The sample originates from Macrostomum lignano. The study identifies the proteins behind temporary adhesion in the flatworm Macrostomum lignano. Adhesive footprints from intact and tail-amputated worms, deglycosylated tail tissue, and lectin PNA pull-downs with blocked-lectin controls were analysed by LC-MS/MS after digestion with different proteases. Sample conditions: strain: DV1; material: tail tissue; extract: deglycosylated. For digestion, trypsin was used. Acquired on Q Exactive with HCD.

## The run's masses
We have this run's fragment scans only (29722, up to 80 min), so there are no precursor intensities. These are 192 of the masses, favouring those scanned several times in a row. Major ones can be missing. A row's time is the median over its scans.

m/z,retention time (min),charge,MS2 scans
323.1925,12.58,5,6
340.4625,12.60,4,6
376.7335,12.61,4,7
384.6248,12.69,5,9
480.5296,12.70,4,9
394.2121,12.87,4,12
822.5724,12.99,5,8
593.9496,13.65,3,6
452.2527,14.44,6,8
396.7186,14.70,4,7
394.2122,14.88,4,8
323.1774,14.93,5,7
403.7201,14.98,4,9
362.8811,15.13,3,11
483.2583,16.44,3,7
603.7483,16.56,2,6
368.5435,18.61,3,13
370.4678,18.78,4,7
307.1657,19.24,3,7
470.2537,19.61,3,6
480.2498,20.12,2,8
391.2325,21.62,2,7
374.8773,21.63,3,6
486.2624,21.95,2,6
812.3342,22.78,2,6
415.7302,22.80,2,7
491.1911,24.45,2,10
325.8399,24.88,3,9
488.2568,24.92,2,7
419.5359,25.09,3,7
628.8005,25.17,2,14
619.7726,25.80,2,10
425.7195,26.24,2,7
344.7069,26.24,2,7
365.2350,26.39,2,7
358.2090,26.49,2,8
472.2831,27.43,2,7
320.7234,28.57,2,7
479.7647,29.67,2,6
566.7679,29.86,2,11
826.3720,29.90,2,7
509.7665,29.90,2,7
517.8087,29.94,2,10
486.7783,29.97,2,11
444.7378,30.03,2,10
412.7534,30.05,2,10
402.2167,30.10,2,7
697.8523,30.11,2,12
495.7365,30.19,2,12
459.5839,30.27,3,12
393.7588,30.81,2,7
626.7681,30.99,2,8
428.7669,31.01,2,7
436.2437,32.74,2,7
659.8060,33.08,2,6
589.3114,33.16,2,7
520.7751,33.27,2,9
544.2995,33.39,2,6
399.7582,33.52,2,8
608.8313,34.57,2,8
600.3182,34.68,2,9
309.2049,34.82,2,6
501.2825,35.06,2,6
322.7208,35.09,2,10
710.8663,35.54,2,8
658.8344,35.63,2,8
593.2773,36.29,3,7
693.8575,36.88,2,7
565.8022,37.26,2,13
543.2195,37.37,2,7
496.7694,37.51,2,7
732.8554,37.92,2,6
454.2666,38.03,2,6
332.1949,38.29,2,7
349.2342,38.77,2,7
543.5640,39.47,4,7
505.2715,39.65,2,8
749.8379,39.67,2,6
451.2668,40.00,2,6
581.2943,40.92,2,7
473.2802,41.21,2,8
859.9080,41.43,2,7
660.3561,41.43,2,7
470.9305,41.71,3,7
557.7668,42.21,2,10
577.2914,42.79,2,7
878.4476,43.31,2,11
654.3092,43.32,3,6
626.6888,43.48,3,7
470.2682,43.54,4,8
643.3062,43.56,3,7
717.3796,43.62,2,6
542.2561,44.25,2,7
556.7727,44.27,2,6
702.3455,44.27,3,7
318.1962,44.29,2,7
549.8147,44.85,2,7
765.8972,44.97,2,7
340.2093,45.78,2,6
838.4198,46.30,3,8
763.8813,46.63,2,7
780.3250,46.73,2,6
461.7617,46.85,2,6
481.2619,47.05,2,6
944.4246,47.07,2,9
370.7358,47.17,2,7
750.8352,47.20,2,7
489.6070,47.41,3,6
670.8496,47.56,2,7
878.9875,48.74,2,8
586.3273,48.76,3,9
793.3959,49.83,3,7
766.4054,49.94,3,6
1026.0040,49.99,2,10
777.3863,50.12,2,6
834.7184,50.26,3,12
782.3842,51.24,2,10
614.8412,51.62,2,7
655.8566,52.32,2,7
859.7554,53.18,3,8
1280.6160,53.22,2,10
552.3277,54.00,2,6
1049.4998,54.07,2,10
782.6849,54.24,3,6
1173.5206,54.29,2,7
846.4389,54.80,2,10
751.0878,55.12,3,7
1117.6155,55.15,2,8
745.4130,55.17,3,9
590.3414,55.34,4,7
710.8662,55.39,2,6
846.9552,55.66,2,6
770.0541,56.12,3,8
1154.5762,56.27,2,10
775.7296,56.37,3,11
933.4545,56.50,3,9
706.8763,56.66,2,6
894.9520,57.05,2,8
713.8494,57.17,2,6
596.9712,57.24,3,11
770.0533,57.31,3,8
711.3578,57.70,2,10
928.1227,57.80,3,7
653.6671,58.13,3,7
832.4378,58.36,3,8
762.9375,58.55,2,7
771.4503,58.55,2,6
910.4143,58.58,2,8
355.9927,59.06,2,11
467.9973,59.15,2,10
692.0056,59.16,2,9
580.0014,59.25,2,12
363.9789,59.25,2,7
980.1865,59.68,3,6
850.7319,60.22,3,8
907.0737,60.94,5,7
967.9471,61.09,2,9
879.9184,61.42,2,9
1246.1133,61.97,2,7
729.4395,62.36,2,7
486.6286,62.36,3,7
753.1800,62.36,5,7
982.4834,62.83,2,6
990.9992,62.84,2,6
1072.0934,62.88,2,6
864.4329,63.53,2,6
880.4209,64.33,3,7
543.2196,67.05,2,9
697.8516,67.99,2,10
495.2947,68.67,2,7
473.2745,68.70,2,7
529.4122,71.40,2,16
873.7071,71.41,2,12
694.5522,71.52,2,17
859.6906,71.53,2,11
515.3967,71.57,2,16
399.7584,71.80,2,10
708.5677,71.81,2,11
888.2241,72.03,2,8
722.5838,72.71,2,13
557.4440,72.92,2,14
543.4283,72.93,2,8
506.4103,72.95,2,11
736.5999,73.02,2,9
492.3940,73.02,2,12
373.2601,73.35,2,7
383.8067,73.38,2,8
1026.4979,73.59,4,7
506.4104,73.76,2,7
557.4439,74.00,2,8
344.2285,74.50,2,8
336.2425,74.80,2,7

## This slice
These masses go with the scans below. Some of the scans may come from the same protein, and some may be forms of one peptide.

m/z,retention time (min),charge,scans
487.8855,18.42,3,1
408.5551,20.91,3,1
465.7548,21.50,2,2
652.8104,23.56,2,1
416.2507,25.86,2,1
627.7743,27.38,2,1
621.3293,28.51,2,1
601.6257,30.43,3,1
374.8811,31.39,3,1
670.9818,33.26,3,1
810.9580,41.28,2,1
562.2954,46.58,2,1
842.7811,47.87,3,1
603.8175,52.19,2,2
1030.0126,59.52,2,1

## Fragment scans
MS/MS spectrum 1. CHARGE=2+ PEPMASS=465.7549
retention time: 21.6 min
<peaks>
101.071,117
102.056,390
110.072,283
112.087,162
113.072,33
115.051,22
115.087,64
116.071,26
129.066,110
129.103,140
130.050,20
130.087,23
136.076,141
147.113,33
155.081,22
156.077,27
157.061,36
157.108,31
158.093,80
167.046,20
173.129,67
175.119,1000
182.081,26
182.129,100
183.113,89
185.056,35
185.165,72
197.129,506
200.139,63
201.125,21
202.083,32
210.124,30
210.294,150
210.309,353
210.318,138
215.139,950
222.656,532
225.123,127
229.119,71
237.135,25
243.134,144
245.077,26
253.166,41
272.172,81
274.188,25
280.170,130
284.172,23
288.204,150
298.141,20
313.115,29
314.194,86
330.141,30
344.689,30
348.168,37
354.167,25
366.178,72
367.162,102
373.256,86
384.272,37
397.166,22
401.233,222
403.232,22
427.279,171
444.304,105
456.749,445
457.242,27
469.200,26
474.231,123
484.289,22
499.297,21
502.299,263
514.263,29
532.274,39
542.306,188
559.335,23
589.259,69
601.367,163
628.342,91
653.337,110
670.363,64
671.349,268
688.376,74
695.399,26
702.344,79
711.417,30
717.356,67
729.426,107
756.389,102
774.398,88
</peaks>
First choice: SNQVEVVR - confident
Peak identities: imm. Q 101.071, imm. E 102.056, imm. R-NH3 112.087, y1-H2O 157.108, y1-NH3 158.093, y1 175.119, b2-NH3 185.056, b2 202.083, y2 274.188, b3-NH3 313.115, b3 330.141, y3 373.256, prec-H2O++ 456.749, prec-NH3++ 457.242, y4-H2O 484.289, y4 502.299, y5 601.367, y6-H2O 711.417, y6 729.426, b7 756.389

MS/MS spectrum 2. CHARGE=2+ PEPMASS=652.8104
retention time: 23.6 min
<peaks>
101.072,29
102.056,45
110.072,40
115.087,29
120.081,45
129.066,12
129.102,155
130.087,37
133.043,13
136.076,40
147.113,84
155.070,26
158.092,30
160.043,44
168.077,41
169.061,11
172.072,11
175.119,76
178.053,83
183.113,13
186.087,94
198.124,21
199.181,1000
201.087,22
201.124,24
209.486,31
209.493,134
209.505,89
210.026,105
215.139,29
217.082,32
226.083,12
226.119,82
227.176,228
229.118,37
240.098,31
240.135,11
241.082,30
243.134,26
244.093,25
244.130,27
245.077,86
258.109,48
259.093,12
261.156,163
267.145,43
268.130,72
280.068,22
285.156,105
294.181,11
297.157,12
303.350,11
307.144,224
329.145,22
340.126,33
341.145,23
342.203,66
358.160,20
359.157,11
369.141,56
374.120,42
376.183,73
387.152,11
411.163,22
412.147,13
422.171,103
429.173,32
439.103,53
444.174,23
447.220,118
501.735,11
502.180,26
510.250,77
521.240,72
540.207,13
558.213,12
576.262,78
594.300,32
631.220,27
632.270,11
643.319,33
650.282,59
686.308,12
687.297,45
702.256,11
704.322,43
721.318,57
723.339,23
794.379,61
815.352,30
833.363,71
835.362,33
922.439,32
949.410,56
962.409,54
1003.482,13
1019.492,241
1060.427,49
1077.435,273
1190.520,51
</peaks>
First choice: LIENNAEVDC[Carbamidomethyl]K - confident
Peak identities: imm. E 102.056, y1-H2O 129.102, y1-NH3 130.087, imm. C(cam) 133.043, y1 147.113, a2 199.181, b2 227.176, y2 307.144, y3 422.171, int(ENNA) 429.173, y4 521.240, y5-H2O 632.270, y5 650.282, y6 721.318, y7 835.362, y8 949.410
Likely also present: LLDEEQEADNK, 2+, precursor 652.30. Ions: y2 261.156, b3 342.203, y3 376.183, y4 447.220, y5 576.262, y6 704.322, y7 833.363, y8 962.409, y9 1077.435, y10 1190.520

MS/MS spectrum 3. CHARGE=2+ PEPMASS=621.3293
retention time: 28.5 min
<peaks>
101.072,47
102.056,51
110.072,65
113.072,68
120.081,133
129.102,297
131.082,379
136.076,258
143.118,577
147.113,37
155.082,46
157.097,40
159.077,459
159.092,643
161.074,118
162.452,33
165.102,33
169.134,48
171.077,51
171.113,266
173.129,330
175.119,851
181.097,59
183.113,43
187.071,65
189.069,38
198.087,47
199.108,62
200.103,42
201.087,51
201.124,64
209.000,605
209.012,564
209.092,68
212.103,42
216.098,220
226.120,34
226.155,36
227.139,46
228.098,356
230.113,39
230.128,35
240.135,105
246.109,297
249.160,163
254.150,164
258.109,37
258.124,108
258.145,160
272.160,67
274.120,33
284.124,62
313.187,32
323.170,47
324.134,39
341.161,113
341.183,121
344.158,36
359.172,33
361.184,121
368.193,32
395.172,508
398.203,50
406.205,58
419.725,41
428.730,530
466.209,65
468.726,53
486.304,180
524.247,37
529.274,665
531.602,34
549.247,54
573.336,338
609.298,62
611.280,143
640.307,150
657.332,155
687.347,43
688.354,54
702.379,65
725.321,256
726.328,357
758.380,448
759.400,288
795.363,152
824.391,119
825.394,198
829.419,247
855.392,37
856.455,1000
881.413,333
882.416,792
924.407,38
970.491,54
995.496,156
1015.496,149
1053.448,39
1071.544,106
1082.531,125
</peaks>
First choice: GITNPGESPTLR - confident
Peak identities: imm. E 102.056, a2 143.118, b2 171.113, y1 175.119, b3-H2O 254.150, b3 272.160, int(PGE) 284.124, b4-H2O 368.193, y8-H2O++ 419.725, y8++ 428.730, y4 486.304, y5 573.336, y6 702.379, y7 759.400, y8 856.455, y9 970.491, y10 1071.544
Likely also present: EPWATQPAADR, 2+, precursor 621.30. Ions: y3 361.184, y5 529.274, y6 657.332, y7 758.380, y8 829.419, b8 881.413, y9 1015.496

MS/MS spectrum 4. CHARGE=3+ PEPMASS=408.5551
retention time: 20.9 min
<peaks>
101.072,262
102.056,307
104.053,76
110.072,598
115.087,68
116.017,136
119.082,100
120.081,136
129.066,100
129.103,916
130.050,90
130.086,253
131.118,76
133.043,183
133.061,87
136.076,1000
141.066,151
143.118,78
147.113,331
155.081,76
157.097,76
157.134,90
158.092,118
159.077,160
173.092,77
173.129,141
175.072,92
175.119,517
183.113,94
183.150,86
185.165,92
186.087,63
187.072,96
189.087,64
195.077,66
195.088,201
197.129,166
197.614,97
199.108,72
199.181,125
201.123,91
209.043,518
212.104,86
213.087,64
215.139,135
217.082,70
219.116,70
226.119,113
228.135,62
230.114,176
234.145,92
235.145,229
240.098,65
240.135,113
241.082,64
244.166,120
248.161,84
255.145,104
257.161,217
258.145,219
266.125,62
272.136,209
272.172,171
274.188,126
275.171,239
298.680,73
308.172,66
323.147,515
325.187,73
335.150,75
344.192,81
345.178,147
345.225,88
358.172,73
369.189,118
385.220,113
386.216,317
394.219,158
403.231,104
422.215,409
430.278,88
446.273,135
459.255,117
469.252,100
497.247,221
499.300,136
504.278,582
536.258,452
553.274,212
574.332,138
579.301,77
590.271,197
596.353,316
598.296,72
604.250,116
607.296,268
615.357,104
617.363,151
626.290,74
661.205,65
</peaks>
First choice: HGAGVNALTQQK - confident
Peak identities: imm. Q 101.072, imm. H 110.072, y1-H2O 129.103, y1-NH3 130.086, y1 147.113, int(GAG) 186.087, b2 195.088, int(AGV) 228.135, y2-H2O 257.161, y2-NH3 258.145, b3 266.125, y2 275.171, b4 323.147, int(TQQ) 358.172, y3-H2O 385.220, a5 394.219, y3 403.231, b5 422.215, y4 504.278, b6 536.258, a7 579.301, b7-NH3 590.271, b7 607.296, y5 617.363

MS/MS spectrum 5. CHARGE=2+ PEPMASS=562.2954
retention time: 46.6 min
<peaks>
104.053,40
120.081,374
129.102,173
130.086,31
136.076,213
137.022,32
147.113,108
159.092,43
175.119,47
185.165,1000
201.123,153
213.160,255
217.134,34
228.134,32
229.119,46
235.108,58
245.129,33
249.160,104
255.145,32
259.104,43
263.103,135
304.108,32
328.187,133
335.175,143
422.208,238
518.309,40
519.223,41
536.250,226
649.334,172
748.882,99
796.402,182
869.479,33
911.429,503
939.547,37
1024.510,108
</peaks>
First choice: VLDFLNSGMK - confident
Peak identities: imm. M 104.053, imm. F 120.081, y1-H2O 129.102, y1-NH3 130.086, y1 147.113, a2 185.165, int(LD-CO) 201.123, b2 213.160, int(LN) 228.134, int(LD) 229.119, int(DF-CO) 235.108, int(NSG) 259.104, int(DF) 263.103, b3 328.187, y3 335.175, y4 422.208, y5-NH3 519.223, y5 536.250, y6 649.334, y7 796.402, y8 911.429, y9 1024.510

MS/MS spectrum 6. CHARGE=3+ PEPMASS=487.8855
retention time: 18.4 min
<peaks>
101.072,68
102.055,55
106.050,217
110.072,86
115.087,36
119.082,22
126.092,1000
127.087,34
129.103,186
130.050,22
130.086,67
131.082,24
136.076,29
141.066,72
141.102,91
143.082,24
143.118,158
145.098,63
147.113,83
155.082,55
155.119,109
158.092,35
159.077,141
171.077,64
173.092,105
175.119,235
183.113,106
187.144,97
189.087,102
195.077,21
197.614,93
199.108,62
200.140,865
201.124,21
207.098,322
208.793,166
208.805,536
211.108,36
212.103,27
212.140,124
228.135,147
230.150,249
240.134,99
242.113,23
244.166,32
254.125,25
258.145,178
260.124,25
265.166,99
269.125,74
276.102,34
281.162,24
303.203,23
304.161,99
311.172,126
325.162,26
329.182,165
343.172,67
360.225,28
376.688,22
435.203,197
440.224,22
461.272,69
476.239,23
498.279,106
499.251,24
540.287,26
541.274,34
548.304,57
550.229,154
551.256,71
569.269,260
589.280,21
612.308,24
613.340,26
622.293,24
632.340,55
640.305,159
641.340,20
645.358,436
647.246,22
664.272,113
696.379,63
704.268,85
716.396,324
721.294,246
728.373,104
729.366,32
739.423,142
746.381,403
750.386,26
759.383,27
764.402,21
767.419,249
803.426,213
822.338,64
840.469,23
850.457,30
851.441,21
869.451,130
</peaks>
First choice: ERGPEATGNDMER - confident
Peak identities: a1 102.055, y1-NH3 158.092, y1 175.119, b4-NH3++ 212.103, b2-NH3 269.125, y2 304.161, b3-H2O 325.162, b3 343.172, y3 435.203, b4 440.224, a5 541.274, y4 550.229, b5-H2O 551.256, b5 569.269, a6 612.308, b6-H2O 622.293, b6 640.305, y5-NH3 647.246, y5 664.272, y6-NH3 704.268, y6 721.294, y7 822.338

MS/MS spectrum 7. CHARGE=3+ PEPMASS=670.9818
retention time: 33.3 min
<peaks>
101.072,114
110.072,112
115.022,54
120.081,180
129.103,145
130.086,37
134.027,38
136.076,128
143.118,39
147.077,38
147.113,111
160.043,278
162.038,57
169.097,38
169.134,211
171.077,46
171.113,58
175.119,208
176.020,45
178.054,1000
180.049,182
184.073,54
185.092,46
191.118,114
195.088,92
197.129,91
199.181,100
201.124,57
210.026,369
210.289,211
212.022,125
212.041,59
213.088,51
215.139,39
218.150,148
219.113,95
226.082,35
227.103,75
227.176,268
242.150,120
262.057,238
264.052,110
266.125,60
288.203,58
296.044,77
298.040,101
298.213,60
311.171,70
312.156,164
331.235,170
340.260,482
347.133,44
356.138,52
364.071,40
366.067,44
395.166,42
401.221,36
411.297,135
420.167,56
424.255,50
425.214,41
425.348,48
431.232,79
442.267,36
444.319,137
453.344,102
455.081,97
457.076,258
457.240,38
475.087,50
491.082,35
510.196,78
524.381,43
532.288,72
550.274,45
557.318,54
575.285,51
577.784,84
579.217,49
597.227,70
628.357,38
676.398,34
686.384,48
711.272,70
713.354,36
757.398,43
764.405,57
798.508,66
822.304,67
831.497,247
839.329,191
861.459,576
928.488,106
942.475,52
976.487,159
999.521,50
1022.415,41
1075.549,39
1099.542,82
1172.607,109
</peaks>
First choice: GHAEDSNQPVDPSQNFLR - confident
Peak identities: imm. Q 101.072, imm. H 110.072, imm. F 120.081, y1 175.119, b2 195.088, b3 266.125, y2 288.203, int(PVD) 312.156, b7-H2O++ 347.133, b7++ 356.138, b4 395.166, b8++ 420.167, y7++ 431.232, b5 510.196, y4-NH3 532.288, b6-H2O 579.217, b6 597.227, b7 711.272, y6 764.405, b8-NH3 822.304, b8 839.329, y7 861.459, y8 976.487, y9 1075.549, y10 1172.607

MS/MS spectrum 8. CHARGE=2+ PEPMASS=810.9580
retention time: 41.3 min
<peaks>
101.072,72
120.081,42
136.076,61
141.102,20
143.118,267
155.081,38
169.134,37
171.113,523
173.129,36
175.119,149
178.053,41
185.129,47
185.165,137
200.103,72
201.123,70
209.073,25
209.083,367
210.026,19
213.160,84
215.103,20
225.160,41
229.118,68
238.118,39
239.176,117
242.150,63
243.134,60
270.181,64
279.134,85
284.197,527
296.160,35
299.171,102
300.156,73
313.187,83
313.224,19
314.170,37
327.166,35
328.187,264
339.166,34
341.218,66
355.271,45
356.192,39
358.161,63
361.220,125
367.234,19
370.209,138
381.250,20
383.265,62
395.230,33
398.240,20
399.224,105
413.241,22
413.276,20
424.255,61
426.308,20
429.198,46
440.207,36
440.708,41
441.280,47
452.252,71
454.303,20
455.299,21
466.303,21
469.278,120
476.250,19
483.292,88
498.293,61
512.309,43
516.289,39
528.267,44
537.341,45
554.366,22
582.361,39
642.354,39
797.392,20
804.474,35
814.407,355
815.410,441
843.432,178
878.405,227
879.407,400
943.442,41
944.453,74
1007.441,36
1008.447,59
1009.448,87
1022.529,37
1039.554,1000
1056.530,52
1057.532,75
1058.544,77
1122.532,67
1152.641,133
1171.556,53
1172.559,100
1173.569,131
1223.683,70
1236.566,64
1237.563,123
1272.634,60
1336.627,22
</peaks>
First choice: VGIQALPVPTEQVNR - confident
Peak identities: imm. Q 101.072, y1 175.119, b3 270.181, b4 398.240, a5 441.280, b5-NH3 452.252, b5 469.278, y4 516.289, a6 554.366, b6 582.361, y7 843.432, y9-NH3 1022.529, y9 1039.554, y10 1152.641, y11 1223.683
Likely also present: AVLVDLEPGTM[Oxidation]DSVR, 2+, precursor 809.41. Ions: b2 171.113, b3 284.197, y3 361.220, b4 383.265, y4 476.250, b5 498.293, y8 878.405, y9 1007.441

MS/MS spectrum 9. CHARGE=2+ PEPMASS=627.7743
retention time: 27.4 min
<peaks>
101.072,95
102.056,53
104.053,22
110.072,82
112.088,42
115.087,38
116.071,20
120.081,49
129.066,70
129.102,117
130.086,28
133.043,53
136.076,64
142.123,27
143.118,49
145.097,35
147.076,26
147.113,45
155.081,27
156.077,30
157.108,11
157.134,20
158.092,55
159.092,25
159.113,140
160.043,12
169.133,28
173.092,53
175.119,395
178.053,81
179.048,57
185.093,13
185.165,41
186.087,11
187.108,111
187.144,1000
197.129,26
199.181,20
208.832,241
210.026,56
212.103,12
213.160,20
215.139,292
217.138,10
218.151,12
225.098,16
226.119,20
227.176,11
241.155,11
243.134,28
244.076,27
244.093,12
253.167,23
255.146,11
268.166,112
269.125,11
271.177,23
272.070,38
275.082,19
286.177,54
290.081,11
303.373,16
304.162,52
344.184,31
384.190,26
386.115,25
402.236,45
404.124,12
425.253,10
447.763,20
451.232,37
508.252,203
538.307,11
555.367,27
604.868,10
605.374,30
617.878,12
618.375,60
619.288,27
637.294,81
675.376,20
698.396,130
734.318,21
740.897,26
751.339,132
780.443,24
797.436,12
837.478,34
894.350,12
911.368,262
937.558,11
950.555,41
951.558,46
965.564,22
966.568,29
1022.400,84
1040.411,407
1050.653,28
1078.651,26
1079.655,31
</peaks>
First choice: TLEC[Carbamidomethyl]NEGFER - confident
Peak identities: imm. E 102.056, imm. R-NH3 112.088, imm. F 120.081, imm. C(cam) 133.043, y1-H2O 157.108, y1-NH3 158.092, y1 175.119, a2 187.144, b2-H2O 197.129, b2 215.139, int(LE) 243.134, int(NE) 244.093, int(EC[Carbamidomethyl]-H2O) 272.070, int(C[Carbamidomethyl]N) 275.082, int(EC[Carbamidomethyl]) 290.081, y2 304.162, b3 344.184, int(EC[Carbamidomethyl]N-H2O) 386.115, int(EC[Carbamidomethyl]N) 404.124, y3 451.232, y4 508.252, y5-H2O 619.288, y5 637.294, y6-NH3 734.318, y6 751.339, y7-NH3 894.350, y7 911.368, y8-H2O 1022.400, y8 1040.411

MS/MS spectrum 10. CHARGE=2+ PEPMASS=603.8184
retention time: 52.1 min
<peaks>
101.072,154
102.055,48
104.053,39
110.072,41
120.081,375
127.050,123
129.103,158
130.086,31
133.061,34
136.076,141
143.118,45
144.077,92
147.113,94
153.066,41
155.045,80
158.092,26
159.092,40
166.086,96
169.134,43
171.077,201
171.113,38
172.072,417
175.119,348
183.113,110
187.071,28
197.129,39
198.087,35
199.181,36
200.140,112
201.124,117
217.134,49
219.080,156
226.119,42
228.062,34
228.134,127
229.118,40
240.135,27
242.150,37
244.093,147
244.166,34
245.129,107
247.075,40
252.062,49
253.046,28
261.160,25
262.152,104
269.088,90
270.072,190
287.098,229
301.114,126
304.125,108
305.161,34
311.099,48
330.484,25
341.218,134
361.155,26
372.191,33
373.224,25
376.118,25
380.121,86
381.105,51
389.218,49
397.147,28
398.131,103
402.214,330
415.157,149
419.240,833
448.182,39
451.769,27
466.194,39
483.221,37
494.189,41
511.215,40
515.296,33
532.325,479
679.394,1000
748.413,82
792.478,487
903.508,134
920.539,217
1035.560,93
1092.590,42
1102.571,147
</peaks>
First choice: NGDQLFLPFR - confident
Peak identities: imm. Q 101.072, imm. F 120.081, a2 144.077, b2-NH3 155.045, y1-NH3 158.092, b2 172.072, y1 175.119, int(PF-CO) 217.134, int(QL) 242.150, int(DQ) 244.093, int(PF) 245.129, int(LF) 261.160, b3-H2O 269.088, b3-NH3 270.072, b3 287.098, int(GDQ) 301.114, y2-NH3 305.161, int(QLF) 389.218, b4-H2O 397.147, b4-NH3 398.131, y3-NH3 402.214, b4 415.157, y3 419.240, b5-NH3 511.215, y4-NH3 515.296, y4 532.325, y5 679.394, y6 792.478, y7-NH3 903.508, y7 920.539, y8 1035.560, y9 1092.590

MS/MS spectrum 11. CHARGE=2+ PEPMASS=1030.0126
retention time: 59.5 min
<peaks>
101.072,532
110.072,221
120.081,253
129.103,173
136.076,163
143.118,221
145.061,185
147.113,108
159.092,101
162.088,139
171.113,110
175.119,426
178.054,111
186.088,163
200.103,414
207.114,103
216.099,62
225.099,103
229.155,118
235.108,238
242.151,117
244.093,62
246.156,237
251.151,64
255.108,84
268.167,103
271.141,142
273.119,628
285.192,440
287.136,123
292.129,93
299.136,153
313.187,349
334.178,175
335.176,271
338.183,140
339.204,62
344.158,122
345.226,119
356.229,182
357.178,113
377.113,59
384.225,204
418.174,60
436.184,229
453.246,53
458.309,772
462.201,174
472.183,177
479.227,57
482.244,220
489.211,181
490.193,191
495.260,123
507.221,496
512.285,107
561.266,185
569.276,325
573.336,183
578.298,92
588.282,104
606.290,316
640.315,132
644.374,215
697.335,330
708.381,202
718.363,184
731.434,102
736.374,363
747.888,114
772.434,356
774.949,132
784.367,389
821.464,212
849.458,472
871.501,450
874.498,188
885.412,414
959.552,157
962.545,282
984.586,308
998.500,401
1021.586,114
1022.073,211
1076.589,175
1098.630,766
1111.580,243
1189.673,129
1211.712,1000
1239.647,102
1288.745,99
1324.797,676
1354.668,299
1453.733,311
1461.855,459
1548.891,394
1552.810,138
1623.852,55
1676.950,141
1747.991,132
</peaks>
First choice: SGQYAVVDQLLTSGASFGMK - confident
Peak identities: imm. Q 101.072, imm. F 120.081, y1-H2O 129.103, imm. Y 136.076, b2 145.061, y1 147.113, int(SGA) 216.099, b3-H2O 255.108, b3 273.119, int(SFG) 292.129, int(YAV) 334.178, y3 335.176, int(DQL) 357.178, b4-H2O 418.174, b4 436.184, a5 479.227, y4 482.244, b5-H2O 489.211, b5-NH3 490.193, b5 507.221, y5 569.276, a6 578.298, b6-H2O 588.282, b6 606.290, y6 640.315, y7 697.335, y14-H2O++ 718.363, y8 784.367, y9 885.412, y10 998.500, y11 1111.580, y12 1239.647, y13 1354.668, y14 1453.733, y15 1552.810, y16 1623.852

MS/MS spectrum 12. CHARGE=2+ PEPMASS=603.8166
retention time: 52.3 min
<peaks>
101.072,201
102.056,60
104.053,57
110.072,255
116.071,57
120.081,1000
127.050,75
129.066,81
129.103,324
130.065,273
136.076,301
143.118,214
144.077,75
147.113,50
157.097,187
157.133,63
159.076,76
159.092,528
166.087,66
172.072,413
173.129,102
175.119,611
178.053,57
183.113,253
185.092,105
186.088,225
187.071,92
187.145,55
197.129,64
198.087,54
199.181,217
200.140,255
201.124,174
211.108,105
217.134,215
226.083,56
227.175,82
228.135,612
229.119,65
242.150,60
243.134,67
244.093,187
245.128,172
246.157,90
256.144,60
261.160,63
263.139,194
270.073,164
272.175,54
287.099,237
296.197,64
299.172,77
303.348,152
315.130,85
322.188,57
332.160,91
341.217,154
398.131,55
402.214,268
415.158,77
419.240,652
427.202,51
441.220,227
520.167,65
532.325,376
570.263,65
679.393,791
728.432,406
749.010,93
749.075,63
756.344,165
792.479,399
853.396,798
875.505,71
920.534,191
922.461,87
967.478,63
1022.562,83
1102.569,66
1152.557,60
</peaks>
Same precursor as scan 10 and at about the same time. Shared peaks include that scan's b3, b4, y1, y3, y4, y5, y6 and y7.
First choice: NGDQLFLPFR - confident
Peak identities: imm. Q 101.072, imm. F 120.081, a2 144.077, b2 172.072, y1 175.119, b3-NH3 270.073, b3 287.099, y2 322.188, b4-NH3 398.131, y3-NH3 402.214, b4 415.158, y3 419.240, y4 532.325, y5 679.393, y6 792.479, y7 920.534

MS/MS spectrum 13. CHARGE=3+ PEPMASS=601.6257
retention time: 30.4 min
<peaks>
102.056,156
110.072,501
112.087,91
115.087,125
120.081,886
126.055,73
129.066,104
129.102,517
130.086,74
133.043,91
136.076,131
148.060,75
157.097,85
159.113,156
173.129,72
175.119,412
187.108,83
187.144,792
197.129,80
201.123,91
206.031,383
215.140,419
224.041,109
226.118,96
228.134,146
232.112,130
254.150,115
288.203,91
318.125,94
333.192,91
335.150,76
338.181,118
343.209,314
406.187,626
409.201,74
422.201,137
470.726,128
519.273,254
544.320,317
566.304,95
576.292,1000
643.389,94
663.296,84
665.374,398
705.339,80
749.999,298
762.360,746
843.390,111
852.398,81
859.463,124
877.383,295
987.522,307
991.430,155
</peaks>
First choice: VSRPPQFNDGEGLAC[Carbamidomethyl]R - confident
Peak identities: imm. E 102.056, imm. R-NH3 112.087, imm. F 120.081, imm. C(cam) 133.043, a2 159.113, y1 175.119, b2 187.108, int(PQ) 226.118, y2-NH3 318.125, b6++ 333.192, y2 335.150, b3 343.209, y3 406.187, y4 519.273, y5 576.292, b6 665.374, y6 705.339, y7 762.360, y15-H2O++ 843.390, y15++ 852.398, y8 877.383, y9 991.430

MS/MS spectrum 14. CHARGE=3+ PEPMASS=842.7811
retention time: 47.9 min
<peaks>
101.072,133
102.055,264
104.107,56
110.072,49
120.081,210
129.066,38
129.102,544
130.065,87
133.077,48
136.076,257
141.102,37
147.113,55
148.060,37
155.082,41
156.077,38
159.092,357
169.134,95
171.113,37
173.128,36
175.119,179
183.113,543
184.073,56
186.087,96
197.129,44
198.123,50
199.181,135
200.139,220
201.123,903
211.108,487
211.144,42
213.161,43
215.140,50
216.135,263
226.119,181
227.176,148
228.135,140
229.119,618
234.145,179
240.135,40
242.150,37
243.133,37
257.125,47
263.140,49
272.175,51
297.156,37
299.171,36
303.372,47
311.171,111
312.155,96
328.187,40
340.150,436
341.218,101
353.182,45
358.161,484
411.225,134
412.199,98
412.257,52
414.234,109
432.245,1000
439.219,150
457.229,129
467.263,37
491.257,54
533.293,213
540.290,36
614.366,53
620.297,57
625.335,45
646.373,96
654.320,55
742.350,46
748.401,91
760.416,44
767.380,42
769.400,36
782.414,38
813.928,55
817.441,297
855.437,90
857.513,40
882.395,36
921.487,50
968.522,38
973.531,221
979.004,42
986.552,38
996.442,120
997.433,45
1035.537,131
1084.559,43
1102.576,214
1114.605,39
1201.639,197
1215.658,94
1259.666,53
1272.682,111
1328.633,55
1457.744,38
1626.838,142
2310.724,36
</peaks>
First choice: EVEVLDSKPQWIEGVGNLTPTSK - fairly confident
Peak identities: imm. Q 101.072, a1 102.055, y1-H2O 129.102, y1 147.113, int(LT-H2O) 197.129, int(PQ-CO) 198.123, int(NL-CO) 200.139, a2 201.123, b2-H2O 211.108, int(VL) 213.161, int(LT) 215.140, y2-H2O 216.135, int(PQ) 226.119, int(NL) 228.135, b2 229.119, y2 234.145, int(IE) 243.133, int(VEV) 328.187, b3-H2O 340.150, b3 358.161, int(PQW) 412.199, y4-H2O 414.234, y4 432.245, b4-H2O 439.219, b4 457.229, y5 533.293, int(KPQW) 540.290, y6 646.373, int(PQWIE) 654.320, y7 760.416, y15++ 813.928, y8 817.441, b15++ 855.437, y17++ 921.487, y10 973.531, y18++ 979.004, y11-H2O 1084.559, y11 1102.576, y12 1215.658, y15 1626.838

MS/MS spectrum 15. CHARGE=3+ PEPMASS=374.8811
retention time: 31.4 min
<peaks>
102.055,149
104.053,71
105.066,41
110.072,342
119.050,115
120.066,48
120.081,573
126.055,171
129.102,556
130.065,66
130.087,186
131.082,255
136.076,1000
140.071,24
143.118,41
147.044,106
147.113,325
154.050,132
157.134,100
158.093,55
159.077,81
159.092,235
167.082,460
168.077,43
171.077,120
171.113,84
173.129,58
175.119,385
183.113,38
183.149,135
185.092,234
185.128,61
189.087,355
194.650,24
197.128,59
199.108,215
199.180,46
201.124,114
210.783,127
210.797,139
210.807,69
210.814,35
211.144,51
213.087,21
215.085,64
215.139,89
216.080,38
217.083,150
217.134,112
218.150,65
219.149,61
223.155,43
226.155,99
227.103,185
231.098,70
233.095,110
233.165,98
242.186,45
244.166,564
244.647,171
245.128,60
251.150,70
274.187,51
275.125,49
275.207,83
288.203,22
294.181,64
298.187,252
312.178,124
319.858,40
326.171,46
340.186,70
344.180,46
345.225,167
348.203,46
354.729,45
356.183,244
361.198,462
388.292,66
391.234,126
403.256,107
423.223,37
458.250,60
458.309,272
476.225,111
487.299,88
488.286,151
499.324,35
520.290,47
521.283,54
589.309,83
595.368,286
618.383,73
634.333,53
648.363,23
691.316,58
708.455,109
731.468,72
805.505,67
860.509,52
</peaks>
First choice: SETPLHLAVR - confident
Peak identities: imm. E 102.055, imm. H 110.072, y1-NH3 158.093, y1 175.119, a2 189.087, b2 217.083, y2 274.187, y5++ 298.187, y3 345.225, y6++ 354.729, y7++ 403.256, y4 458.309, y5 595.368, y6 708.455, y7 805.505

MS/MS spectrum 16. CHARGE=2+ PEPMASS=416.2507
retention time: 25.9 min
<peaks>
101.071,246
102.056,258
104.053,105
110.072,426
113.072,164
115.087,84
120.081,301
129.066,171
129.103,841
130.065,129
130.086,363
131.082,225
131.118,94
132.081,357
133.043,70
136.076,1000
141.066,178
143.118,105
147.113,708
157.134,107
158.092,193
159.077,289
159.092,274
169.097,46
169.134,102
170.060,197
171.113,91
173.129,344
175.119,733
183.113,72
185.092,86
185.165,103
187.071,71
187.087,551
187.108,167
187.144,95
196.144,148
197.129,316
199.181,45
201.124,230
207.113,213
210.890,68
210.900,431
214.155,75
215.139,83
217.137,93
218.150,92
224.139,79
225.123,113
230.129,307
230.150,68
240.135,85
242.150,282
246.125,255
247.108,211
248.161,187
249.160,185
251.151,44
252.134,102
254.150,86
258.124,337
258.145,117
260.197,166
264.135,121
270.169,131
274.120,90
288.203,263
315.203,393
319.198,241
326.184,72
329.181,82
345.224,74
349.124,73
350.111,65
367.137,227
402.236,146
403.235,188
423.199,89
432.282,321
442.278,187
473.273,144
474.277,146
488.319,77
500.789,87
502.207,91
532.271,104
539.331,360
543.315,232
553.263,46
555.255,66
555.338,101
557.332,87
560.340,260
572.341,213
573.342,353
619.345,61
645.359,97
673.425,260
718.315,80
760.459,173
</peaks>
First choice: ASLQLATK - confident
Peak identities: imm. Q 101.071, y1-H2O 129.103, y1-NH3 130.086, a2 131.082, b2-H2O 141.066, y1 147.113, b2 159.077, y2-H2O 230.150, y2 248.161, b3-H2O 254.150, y3 319.198, y4 432.282, y5-NH3 543.315, y5 560.340, y6 673.425, y7 760.459

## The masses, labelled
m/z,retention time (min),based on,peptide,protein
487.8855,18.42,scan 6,ERGPEATGNDMER,a variant or close relative of ANK_REP_REGION domain-containing protein (A0A267H5D2)
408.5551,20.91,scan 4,HGAGVNALTQQK,ANK_REP_REGION domain-containing protein (A0A267H5D2)
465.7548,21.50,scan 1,SNQVEVVR,ANK_REP_REGION domain-containing protein (A0A267H5D2)
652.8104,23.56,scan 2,LIENNAEVDC[Carbamidomethyl]K,ANK_REP_REGION domain-containing protein (A0A267H5D2)
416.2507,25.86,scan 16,ASLQLATK,ANK_REP_REGION domain-containing protein (A0A267H5D2)
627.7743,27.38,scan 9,TLEC[Carbamidomethyl]NEGFER,ANK_REP_REGION domain-containing protein (A0A267H5D2)
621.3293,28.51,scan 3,GITNPGESPTLR,ANK_REP_REGION domain-containing protein (A0A267H5D2)
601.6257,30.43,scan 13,VSRPPQFNDGEGLAC[Carbamidomethyl]R,ANK_REP_REGION domain-containing protein (A0A267H5D2)
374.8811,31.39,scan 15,SETPLHLAVR,ANK_REP_REGION domain-containing protein (A0A267H5D2)
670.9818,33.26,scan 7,GHAEDSNQPVDPSQNFLR,ANK_REP_REGION domain-containing protein (A0A267H5D2)
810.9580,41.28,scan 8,VGIQALPVPTEQVNR,ANK_REP_REGION domain-containing protein (A0A267H5D2)
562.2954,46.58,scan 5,VLDFLNSGMK,ANK_REP_REGION domain-containing protein (A0A267H5D2)
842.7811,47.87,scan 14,EVEVLDSKPQWIEGVGNLTPTSK,ANK_REP_REGION domain-containing protein (A0A267H5D2)
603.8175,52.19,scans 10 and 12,NGDQLFLPFR,ANK_REP_REGION domain-containing protein (A0A267H5D2)
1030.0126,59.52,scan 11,SGQYAVVDQLLTSGASFGMK,ANK_REP_REGION domain-containing protein (A0A267H5D2)

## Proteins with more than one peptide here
- Scans 1, 2, 3, 4, 5, 6, 7, 8, 9, 10, 11, 12, 13, 14, 15 and 16: 15 peptides of ANK_REP_REGION domain-containing protein (BOX15_Mlig001678g5, A0A267H5D2) or of its close relatives.